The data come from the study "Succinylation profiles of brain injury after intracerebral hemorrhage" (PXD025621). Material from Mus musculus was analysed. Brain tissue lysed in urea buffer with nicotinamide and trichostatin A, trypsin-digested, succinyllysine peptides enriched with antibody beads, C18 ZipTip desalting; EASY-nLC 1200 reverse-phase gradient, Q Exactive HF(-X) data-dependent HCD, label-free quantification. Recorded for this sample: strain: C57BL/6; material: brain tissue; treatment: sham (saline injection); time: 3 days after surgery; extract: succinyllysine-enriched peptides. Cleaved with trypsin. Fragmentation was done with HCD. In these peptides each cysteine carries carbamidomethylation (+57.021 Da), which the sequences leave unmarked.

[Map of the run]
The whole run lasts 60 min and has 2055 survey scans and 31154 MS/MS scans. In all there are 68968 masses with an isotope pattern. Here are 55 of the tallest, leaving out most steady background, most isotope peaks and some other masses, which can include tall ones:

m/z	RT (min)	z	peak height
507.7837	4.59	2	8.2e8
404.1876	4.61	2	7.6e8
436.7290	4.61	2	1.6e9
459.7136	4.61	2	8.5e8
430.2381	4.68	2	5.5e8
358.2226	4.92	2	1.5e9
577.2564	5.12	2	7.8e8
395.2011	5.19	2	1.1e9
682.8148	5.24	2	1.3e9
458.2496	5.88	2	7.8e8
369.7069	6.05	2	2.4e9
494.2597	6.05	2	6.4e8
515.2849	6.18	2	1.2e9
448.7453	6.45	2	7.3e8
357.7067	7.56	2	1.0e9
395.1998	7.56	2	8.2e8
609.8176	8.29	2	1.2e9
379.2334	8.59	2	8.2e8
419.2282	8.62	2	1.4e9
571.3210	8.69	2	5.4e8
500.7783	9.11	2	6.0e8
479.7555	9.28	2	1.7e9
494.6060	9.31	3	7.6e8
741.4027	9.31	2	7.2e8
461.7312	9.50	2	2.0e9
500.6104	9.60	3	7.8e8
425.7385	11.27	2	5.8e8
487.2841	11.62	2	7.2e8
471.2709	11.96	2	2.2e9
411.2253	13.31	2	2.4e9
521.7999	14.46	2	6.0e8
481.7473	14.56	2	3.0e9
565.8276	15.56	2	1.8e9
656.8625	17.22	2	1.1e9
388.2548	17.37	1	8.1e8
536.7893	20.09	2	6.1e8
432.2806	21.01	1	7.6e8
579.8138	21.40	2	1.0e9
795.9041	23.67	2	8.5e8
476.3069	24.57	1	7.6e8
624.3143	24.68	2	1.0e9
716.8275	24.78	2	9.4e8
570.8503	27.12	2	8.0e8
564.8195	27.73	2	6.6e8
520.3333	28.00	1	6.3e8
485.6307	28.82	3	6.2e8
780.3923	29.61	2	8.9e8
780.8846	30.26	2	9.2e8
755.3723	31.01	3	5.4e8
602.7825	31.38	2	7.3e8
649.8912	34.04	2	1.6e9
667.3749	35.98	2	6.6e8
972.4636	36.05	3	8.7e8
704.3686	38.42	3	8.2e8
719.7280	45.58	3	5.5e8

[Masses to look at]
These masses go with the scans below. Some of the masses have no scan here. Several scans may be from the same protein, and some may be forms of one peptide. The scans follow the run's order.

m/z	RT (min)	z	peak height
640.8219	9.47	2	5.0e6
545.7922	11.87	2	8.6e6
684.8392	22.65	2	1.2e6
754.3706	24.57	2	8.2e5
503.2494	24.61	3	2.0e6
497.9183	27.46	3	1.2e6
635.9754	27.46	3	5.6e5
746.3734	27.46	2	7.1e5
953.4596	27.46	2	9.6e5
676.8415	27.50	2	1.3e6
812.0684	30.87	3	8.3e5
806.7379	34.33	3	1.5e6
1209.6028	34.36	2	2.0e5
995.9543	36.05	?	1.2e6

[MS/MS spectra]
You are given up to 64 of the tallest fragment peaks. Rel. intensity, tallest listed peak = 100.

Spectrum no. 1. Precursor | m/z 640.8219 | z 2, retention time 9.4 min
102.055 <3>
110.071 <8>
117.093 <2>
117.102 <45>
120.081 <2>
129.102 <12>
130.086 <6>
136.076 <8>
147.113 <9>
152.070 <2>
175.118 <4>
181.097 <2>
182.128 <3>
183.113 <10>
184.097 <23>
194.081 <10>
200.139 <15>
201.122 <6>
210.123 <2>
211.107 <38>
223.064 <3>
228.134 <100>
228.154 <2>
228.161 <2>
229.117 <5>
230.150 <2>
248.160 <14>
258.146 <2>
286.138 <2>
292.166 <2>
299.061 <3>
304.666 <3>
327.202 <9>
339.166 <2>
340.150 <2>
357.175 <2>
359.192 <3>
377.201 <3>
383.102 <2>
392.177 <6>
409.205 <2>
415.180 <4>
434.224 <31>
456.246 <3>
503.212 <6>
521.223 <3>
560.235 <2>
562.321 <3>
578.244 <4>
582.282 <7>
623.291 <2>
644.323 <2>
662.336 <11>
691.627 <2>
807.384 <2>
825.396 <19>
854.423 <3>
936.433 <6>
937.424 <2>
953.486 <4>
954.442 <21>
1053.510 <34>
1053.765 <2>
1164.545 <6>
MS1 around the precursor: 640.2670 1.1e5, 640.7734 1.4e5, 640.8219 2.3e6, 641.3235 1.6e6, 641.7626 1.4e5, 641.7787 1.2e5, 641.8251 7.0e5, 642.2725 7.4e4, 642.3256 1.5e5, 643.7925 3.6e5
Assignment: VQVEYK(+100.02)GETK - confident
Annotated peaks: 102.06 (E immonium) | 129.10 (y_1-H2O) | 130.09 (y_1-NH3) | 136.08 (Y immonium) | 147.11 (y_1) | 200.14 (a_2) | 201.12 (int. VE-CO) | 210.12 (b_2-H2O) | 211.11 (b_2-NH3) | 228.13 (b_2) | 229.12 (int. VE) | 230.15 (y_2-H2O) | 248.16 (y_2) | 258.15 (int. K(+100.02)G-CO) | 286.14 (int. K(+100.02)G) | 327.20 (b_3) | 339.17 (int. QVE-H2O) | 357.18 (int. QVE) | 359.19 (y_3-H2O) | 377.20 (y_3) | 415.18 (int. K(+100.02)GE) | 434.22 (y_4) | 456.25 (b_4) | 503.21 (int. EYK(+100.02)-H2O) | 521.22 (int. EYK(+100.02)) | 578.24 (int. EYK(+100.02)G) | 582.28 (y_9-H2O 2+) | 644.32 (y_5-H2O) | 662.34 (y_5) | 807.38 (y_6-H2O) | 825.40 (y_6) | 936.43 (y_7-H2O) | 954.44 (y_7) | 1053.51 (y_8) | 1164.55 (y_9-NH3)

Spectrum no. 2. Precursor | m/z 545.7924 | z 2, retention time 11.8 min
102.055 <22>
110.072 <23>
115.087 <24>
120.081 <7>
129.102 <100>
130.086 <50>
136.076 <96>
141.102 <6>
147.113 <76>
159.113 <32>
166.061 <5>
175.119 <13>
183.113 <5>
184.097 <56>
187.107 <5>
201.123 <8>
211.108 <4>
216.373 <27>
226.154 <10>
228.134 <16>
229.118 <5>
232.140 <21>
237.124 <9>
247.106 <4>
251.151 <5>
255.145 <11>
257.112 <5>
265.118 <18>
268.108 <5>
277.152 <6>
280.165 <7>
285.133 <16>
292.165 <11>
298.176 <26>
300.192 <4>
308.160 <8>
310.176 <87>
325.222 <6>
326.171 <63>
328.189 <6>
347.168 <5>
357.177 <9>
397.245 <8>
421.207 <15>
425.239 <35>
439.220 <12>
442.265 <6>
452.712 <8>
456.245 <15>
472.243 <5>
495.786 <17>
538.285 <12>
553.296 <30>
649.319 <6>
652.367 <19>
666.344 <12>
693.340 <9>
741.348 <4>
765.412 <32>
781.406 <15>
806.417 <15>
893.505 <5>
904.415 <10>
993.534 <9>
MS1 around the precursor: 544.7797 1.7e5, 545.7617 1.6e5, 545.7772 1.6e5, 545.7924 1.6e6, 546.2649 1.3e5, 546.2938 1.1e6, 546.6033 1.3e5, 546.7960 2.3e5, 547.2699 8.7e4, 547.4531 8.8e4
Assignment: PK(+100.02)VQVEYK - probable
Annotated peaks: 102.06 (E immonium) | 129.10 (y_1-H2O) | 130.09 (y_1-NH3) | 136.08 (Y immonium) | 147.11 (y_1) | 201.12 (int. VE-CO) | 211.11 (int. VE-H2O) | 228.13 (int. VQ) | 229.12 (int. VE) | 277.15 (b_4 2+) | 292.17 (y_2-H2O) | 298.18 (a_2) | 300.19 (int. K(+100.02)V-CO) | 308.16 (b_2-H2O) | 310.18 (y_2) | 326.17 (b_2) | 328.19 (int. K(+100.02)V) | 357.18 (int. QVE) | 397.25 (a_3) | 421.21 (y_3-H2O) | 425.24 (b_3) | 439.22 (y_3) | 456.25 (int. K(+100.02)VQ) | 538.29 (y_4) | 553.30 (b_4) | 649.32 (y_5-NH3) | 652.37 (b_5) | 666.34 (y_5) | 765.41 (y_6) | 781.41 (b_6)

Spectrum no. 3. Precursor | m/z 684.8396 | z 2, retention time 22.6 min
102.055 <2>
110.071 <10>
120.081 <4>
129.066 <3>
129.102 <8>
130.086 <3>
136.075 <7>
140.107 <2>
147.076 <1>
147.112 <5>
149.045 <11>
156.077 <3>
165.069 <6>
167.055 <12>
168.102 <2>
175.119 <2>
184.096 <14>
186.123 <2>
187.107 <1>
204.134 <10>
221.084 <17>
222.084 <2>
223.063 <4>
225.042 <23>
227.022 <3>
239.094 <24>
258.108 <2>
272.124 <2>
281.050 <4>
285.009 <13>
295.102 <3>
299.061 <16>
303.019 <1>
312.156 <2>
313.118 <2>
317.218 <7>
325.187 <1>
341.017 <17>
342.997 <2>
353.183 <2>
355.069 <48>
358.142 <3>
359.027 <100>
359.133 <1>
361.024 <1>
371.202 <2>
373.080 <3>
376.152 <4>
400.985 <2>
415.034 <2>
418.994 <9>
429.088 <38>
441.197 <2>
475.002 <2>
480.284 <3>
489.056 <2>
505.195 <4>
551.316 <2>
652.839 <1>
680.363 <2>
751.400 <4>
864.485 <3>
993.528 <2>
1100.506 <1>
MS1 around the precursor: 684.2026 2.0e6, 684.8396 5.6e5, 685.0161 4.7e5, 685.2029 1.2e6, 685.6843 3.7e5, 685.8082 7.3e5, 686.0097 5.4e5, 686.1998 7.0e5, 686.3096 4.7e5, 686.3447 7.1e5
Assignment: M(+15.99)K(+100.02)EIAEAYLGK - probable
Annotated peaks: 102.06 (E immonium) | 129.10 (y_1-H2O) | 130.09 (y_1-NH3) | 136.08 (Y immonium) | 147.11 (y_1) | 186.12 (y_2-H2O) | 187.11 (y_2-NH3) | 204.13 (y_2) | 312.16 (b_2-CH4SO) | 317.22 (y_3) | 358.14 (b_2-H2O) | 376.15 (b_2) | 441.20 (b_3-CH4SO) | 480.28 (y_4) | 505.20 (b_3) | 551.32 (y_5) | 652.84 (parent-CH4SO 2+) | 680.36 (y_6) | 751.40 (y_7) | 864.49 (y_8) | 993.53 (y_9)

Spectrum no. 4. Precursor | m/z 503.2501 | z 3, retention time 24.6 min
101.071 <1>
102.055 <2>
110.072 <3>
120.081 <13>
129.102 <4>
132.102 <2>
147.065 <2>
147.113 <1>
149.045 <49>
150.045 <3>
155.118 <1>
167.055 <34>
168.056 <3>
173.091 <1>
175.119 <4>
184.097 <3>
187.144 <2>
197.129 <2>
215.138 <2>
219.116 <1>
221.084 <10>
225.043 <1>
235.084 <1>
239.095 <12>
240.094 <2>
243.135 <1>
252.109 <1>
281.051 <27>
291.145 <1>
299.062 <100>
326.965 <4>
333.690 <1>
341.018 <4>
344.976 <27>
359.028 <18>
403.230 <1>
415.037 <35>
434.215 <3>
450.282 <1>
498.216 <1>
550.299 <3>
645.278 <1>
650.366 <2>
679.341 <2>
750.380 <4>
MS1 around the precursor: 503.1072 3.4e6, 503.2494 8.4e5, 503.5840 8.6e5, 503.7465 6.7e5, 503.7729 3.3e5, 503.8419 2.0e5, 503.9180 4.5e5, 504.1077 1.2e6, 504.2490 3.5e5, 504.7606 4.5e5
Assignment: M(+15.99)VNHFIAEFK(+100.02)R - probable
Annotated peaks: 102.06 (E immonium) | 110.07 (H immonium) | 120.08 (F immonium) | 175.12 (y_1) | 219.12 (a_2) | 403.23 (y_2) | 434.22 (b_4-CH4SO) | 498.22 (b_4) | 550.30 (y_3) | 645.28 (b_5) | 679.34 (y_4) | 750.38 (y_5)

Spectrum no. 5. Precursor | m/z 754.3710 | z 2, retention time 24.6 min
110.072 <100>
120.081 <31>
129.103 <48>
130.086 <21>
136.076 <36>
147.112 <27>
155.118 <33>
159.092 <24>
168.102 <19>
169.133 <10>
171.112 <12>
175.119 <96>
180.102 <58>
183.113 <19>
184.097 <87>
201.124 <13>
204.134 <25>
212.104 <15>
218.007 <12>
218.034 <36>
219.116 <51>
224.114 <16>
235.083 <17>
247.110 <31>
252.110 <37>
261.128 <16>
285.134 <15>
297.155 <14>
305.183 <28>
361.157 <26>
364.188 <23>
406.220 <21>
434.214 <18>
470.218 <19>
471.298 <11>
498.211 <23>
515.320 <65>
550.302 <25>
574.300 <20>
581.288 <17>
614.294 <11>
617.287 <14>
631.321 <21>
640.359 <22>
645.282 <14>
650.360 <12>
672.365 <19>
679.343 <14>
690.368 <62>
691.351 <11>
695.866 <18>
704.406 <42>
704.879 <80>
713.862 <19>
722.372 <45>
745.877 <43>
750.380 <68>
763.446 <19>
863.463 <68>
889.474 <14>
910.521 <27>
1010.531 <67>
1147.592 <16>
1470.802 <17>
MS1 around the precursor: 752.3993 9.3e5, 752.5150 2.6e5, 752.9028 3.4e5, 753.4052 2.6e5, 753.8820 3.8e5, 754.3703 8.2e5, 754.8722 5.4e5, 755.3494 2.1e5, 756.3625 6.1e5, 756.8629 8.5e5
Same neutral mass as scan 4, in a different charge state and at about the same time. Recurring here: scan 4's b_4, b_5, y_1, y_3, y_4 and y_5.
Assignment: M(+15.99)VNHFIAEFK(+100.02)R - confident
Annotated peaks: 110.07 (H immonium) | 120.08 (F immonium) | 175.12 (y_1) | 183.11 (b_2-CH4SO) | 219.12 (a_2) | 247.11 (b_2) | 297.16 (b_3-CH4SO) | 361.16 (b_3) | 434.21 (b_4-CH4SO) | 470.22 (a_4) | 498.21 (b_4) | 550.30 (y_3) | 574.30 (y_8 2+) | 581.29 (b_5-CH4SO) | 617.29 (a_5) | 631.32 (y_9 2+) | 645.28 (b_5) | 679.34 (y_4) | 722.37 (parent-CH4SO 2+) | 750.38 (y_5) | 863.46 (y_6) | 1010.53 (y_7) | 1147.59 (y_8)

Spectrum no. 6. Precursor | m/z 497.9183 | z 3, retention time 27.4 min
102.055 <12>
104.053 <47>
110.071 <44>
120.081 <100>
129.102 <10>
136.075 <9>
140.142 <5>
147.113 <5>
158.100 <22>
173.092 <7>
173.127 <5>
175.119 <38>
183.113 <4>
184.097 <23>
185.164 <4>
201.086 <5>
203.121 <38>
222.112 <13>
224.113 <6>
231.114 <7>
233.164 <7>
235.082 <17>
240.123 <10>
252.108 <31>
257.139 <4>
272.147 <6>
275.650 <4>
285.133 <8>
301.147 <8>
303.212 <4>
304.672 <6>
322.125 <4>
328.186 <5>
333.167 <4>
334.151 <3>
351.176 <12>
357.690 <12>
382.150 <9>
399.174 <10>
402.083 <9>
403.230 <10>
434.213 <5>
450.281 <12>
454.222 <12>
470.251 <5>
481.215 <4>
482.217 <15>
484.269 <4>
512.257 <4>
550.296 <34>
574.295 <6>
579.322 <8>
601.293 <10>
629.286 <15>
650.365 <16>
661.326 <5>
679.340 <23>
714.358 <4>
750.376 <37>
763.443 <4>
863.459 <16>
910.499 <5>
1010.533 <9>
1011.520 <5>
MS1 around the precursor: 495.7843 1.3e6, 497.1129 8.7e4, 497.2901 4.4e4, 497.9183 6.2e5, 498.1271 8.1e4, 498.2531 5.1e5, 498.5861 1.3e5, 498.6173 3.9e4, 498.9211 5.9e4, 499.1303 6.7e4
Against scan 5, the neutral mass is about 15.99 Da lighter. Recurring here: scan 5's y_1, y_3, y_4, y_5, y_6, y_7 and y_8 2+. Shifted by that mass: scan 5's b_2 to 231.11, b_4 to 482.22, b_5 to 629.29.
Assignment: MVNHFIAEFK(+100.02)R - confident
Annotated peaks: 102.06 (E immonium) | 104.05 (M immonium) | 110.07 (H immonium) | 120.08 (F immonium) | 173.09 (int. AE-CO) | 175.12 (y_1) | 201.09 (int. AE) | 203.12 (a_2) | 224.11 (int. NH-CO) | 231.11 (b_2) | 252.11 (int. NH) | 257.14 (int. HF-CO) | 275.65 (y_3 2+) | 285.13 (int. HF) | 351.18 (int. VNH) | 399.17 (int. NHF) | 403.23 (y_2) | 454.22 (a_4) | 482.22 (b_4) | 512.26 (int. NHFI) | 550.30 (y_3) | 574.30 (y_8 2+) | 601.29 (a_5) | 629.29 (b_5) | 661.33 (y_4-H2O) | 679.34 (y_4) | 750.38 (y_5) | 863.46 (y_6) | 1010.53 (y_7)

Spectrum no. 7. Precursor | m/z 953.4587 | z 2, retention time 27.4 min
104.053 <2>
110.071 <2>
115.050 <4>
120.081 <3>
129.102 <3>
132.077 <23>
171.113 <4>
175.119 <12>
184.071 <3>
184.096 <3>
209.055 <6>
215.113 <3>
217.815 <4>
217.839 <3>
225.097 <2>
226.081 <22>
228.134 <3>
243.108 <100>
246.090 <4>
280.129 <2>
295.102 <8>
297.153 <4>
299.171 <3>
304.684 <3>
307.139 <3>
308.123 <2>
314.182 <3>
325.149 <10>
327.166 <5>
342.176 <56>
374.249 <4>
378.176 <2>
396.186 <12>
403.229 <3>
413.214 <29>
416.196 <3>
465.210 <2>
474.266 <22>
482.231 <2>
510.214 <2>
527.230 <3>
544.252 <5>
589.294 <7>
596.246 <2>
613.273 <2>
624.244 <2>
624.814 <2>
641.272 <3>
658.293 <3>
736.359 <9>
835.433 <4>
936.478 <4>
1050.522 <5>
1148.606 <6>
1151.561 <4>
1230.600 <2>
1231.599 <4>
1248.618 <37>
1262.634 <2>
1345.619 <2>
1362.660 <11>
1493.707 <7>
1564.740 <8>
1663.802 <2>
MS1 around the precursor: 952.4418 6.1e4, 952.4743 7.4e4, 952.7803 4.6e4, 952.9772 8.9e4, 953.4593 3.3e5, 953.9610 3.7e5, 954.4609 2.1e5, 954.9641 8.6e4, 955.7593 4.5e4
Assignment: NQVAMNPTNTVFDAK(+100.02)R - confident
Annotated peaks: 104.05 (M immonium) | 120.08 (F immonium) | 171.11 (int. VA) | 175.12 (y_1) | 215.11 (a_2) | 225.10 (b_2-H2O) | 226.08 (b_2-NH3) | 228.13 (int. QV) | 243.11 (b_2) | 246.09 (int. MN) | 299.17 (int. QVA) | 314.18 (a_3) | 325.15 (b_3-NH3) | 342.18 (b_3) | 396.19 (b_4-NH3) | 403.23 (y_2) | 413.21 (b_4) | 416.20 (int. VAMN) | 474.27 (y_3) | 527.23 (b_5-NH3) | 544.25 (b_5) | 589.29 (y_4) | 624.81 (y_10 2+) | 641.27 (b_6-NH3) | 658.29 (b_6) | 736.36 (y_5) | 835.43 (y_6) | 936.48 (y_7) | 1050.52 (y_8) | 1151.56 (y_9) | 1230.60 (y_10-H2O) | 1231.60 (y_10-NH3) | 1248.62 (y_10) | 1362.66 (y_11) | 1493.71 (y_12) | 1564.74 (y_13) | 1663.80 (y_14)

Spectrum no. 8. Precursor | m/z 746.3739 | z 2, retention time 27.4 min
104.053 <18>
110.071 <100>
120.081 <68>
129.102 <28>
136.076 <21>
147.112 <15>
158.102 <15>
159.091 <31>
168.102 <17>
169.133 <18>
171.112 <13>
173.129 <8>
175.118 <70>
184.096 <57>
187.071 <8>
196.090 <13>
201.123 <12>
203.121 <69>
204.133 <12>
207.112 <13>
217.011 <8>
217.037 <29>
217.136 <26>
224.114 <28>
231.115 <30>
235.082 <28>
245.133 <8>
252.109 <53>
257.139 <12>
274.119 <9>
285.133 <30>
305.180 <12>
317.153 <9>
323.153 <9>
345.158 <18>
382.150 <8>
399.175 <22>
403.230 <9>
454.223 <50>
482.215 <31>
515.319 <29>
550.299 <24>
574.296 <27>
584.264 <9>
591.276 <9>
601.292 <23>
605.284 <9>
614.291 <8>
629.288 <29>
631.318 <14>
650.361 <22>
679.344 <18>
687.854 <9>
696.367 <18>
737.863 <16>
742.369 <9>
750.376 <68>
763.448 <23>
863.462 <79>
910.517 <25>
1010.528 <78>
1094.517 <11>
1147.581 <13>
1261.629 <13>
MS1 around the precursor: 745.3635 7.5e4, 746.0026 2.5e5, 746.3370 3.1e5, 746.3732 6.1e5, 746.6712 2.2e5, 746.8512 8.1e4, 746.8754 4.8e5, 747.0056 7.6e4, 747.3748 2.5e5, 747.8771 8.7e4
The same neutral mass as scan 6, in a different charge state and at about the same time. The peaks in common include scan 6's y_1, y_2, y_3, y_4, y_5, y_6, y_7 and y_8 2+.
Assignment: MVNHFIAEFK(+100.02)R - confident
Annotated peaks: 104.05 (M immonium) | 110.07 (H immonium) | 120.08 (F immonium) | 175.12 (y_1) | 203.12 (a_2) | 224.11 (int. NH-CO) | 231.12 (b_2) | 252.11 (int. NH) | 257.14 (int. HF-CO) | 285.13 (int. HF) | 345.16 (b_3) | 399.18 (int. NHF) | 403.23 (y_2) | 454.22 (a_4) | 482.22 (b_4) | 550.30 (y_3) | 574.30 (y_8 2+) | 601.29 (a_5) | 629.29 (b_5) | 631.32 (y_9 2+) | 679.34 (y_4) | 737.86 (parent-NH3 2+) | 742.37 (b_6) | 750.38 (y_5) | 863.46 (y_6) | 1010.53 (y_7) | 1147.58 (y_8) | 1261.63 (y_9)

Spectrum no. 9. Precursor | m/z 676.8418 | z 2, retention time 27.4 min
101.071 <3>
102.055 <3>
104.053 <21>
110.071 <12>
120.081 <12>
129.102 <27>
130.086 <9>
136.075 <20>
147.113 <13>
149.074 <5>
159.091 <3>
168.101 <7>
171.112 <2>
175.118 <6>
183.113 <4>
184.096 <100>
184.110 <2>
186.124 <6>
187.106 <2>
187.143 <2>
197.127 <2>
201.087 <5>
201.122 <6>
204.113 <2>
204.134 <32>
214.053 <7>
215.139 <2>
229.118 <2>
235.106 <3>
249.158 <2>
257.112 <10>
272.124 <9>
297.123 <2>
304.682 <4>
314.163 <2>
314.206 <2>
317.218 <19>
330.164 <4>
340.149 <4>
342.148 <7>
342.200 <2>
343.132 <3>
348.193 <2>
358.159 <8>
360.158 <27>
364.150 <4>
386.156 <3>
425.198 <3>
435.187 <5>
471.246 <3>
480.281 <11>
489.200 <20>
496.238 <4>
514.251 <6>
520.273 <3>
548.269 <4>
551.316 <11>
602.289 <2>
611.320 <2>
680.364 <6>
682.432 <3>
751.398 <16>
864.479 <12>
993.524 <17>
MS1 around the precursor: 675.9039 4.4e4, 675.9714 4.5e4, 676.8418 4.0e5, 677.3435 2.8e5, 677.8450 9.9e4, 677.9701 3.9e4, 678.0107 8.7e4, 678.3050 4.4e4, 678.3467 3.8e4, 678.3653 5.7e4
Compared with scan 3, this peptide measures about 16.00 Da lighter. Recurring here: that scan's y_2, y_3, y_4, y_5, y_6, y_7, y_8 and y_9. Shifted by that mass: that scan's b_2 to 360.16, b_3 to 489.20.
Assignment: MK(+100.02)EIAEAYLGK - confident
Annotated peaks: 102.06 (E immonium) | 104.05 (M immonium) | 129.10 (y_1-H2O) | 130.09 (y_1-NH3) | 136.08 (Y immonium) | 147.11 (y_1) | 171.11 (int. LG) | 186.12 (y_2-H2O) | 187.11 (y_2-NH3) | 201.09 (int. AE) | 204.13 (y_2) | 235.11 (int. AY) | 272.12 (int. AEA) | 317.22 (y_3) | 330.16 (int. K(+100.02)E-CO) | 340.15 (int. K(+100.02)E-H2O) | 342.15 (b_2-H2O) | 343.13 (b_2-NH3) | 348.19 (int. AYL) | 358.16 (int. K(+100.02)E) | 360.16 (b_2) | 364.15 (int. EAY) | 435.19 (int. AEAY) | 471.25 (int. K(+100.02)EI) | 480.28 (y_4) | 489.20 (b_3) | 551.32 (y_5) | 602.29 (b_4) | 611.32 (y_10 2+) | 680.36 (y_6) | 751.40 (y_7) | 864.48 (y_8) | 993.52 (y_9)

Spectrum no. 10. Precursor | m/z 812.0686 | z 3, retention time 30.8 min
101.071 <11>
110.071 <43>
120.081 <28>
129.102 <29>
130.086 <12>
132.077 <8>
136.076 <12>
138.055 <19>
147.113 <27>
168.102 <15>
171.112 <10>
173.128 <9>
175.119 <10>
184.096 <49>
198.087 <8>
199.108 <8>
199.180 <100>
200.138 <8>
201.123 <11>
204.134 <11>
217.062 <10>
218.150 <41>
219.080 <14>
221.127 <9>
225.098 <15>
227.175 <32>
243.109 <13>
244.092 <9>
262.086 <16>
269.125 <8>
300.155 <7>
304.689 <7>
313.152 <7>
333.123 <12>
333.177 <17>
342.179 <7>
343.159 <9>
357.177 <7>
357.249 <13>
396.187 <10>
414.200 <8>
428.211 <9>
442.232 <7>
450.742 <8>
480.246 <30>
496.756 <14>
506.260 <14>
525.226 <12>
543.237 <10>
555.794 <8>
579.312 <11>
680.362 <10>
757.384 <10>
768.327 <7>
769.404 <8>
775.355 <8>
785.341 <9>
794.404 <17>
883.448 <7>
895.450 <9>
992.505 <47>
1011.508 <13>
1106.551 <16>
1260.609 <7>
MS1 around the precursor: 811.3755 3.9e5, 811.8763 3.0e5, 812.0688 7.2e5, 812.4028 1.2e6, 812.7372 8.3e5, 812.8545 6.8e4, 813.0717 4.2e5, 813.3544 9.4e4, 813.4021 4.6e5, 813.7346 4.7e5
Assignment: LIGDAAK(+100.02)NQVAM(+15.99)NPTNTVFDAK - confident
Annotated peaks: 101.07 (Q immonium) | 120.08 (F immonium) | 129.10 (y_1-H2O) | 130.09 (y_1-NH3) | 147.11 (y_1) | 171.11 (int. IG) | 199.11 (int. PT) | 199.18 (a_2) | 200.14 (y_2-H2O) | 201.12 (y_2-NH3) | 218.15 (y_2) | 219.08 (int. AM(+15.99)) | 227.18 (b_2) | 243.11 (int. NQ) | 244.09 (int. GDA) | 262.09 (int. M(+15.99)N) | 300.16 (int. AK(+100.02)) | 313.15 (int. NPT) | 333.12 (int. AM(+15.99)N) | 333.18 (y_3) | 342.18 (int. NQV) | 343.16 (int. K(+100.02)N) | 357.18 (int. IGDA) | 414.20 (int. AK(+100.02)N) | 442.23 (b_8 2+) | 480.25 (y_4) | 496.76 (y_9 2+) | 506.26 (b_9 2+) | 555.79 (b_10 2+) | 579.31 (y_5) | 680.36 (y_6) | 769.40 (b_7) | 794.40 (y_7) | 883.45 (b_8) | 895.45 (y_8) | 992.51 (y_9) | 1011.51 (b_9) | 1106.55 (y_10)

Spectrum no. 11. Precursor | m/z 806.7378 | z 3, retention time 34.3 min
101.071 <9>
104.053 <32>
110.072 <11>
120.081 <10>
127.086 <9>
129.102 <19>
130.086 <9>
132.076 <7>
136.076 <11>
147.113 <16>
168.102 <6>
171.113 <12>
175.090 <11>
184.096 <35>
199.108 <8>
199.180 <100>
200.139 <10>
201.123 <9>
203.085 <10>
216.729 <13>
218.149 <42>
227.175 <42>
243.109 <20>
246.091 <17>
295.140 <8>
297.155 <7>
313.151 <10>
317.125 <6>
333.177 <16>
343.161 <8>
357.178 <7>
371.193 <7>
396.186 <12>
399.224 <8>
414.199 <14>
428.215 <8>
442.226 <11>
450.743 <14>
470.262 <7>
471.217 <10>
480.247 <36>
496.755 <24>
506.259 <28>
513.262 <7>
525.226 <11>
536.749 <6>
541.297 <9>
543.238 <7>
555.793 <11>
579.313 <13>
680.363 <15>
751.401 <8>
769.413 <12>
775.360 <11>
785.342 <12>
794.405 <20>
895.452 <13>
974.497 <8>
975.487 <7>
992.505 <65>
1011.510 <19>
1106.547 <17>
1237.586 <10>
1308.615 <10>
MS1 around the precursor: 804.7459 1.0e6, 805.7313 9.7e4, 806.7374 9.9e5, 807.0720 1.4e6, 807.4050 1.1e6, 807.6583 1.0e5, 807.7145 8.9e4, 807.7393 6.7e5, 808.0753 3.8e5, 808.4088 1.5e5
Against scan 10, this peptide measures about 15.99 Da lighter. Shared peaks include scan 10's y_4, y_5, y_6, y_7, y_8, y_9, y_9 2+ and y_10.
Assignment: LIGDAAK(+100.02)NQVAMNPTNTVFDAK - confident
Annotated peaks: 101.07 (Q immonium) | 104.05 (M immonium) | 120.08 (F immonium) | 129.10 (y_1-H2O) | 130.09 (y_1-NH3) | 147.11 (y_1) | 171.11 (int. IG) | 175.09 (int. AM-CO) | 199.11 (int. PT) | 199.18 (a_2) | 200.14 (y_2-H2O) | 201.12 (y_2-NH3) | 203.09 (int. AM) | 218.15 (y_2) | 227.18 (b_2) | 243.11 (int. NQ) | 246.09 (int. MN) | 295.14 (int. NPT-H2O) | 313.15 (int. NPT) | 317.13 (int. AMN) | 333.18 (y_3) | 343.16 (int. K(+100.02)N) | 357.18 (int. IGDA) | 371.19 (int. AAK(+100.02)) | 399.22 (b_4) | 414.20 (int. AK(+100.02)N) | 442.23 (b_8 2+) | 470.26 (b_5) | 471.22 (int. K(+100.02)NQ) | 480.25 (y_4) | 496.76 (y_9 2+) | 506.26 (b_9 2+) | 541.30 (b_6) | 555.79 (b_10 2+) | 579.31 (y_5) | 680.36 (y_6) | 751.40 (b_7-H2O) | 769.41 (b_7) | 794.41 (y_7) | 895.45 (y_8) | 974.50 (y_9-H2O) | 992.51 (y_9) | 1011.51 (b_9) | 1106.55 (y_10) | 1237.59 (y_11) | 1308.62 (y_12)

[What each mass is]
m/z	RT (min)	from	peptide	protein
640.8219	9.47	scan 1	VQVEYK(+100.02)GETK	Hspa8
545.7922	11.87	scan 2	PK(+100.02)VQVEYK	Hspa8 (or a close relative)
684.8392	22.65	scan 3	M(+15.99)K(+100.02)EIAEAYLGK	Hspa8
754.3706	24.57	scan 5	M(+15.99)VNHFIAEFK(+100.02)R	Hspa8
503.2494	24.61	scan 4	M(+15.99)VNHFIAEFK(+100.02)R	Hspa8
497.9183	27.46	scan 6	MVNHFIAEFK(+100.02)R	Hspa8
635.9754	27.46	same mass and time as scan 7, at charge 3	NQVAMNPTNTVFDAK(+100.02)R	Hspa8
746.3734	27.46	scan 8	MVNHFIAEFK(+100.02)R	Hspa8
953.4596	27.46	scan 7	NQVAMNPTNTVFDAK(+100.02)R	Hspa8
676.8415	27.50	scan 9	MK(+100.02)EIAEAYLGK	Hspa8
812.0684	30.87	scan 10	LIGDAAK(+100.02)NQVAM(+15.99)NPTNTVFDAK	Hspa8
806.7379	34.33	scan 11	LIGDAAK(+100.02)NQVAMNPTNTVFDAK	Hspa8
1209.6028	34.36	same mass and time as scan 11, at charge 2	LIGDAAK(+100.02)NQVAMNPTNTVFDAK	Hspa8
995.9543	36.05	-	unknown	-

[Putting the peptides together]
- Scans 1, 2, 3, 4, 5, 6, 7, 8, 9, 10 and 11: 6 peptides of Heat shock cognate 71 kDa protein (Hspa8, P63017). These scans cover residues 50-72, 101-112, 127-137 and 237-247 of its 646 residues. 1 of the peptides could also come from a close relative.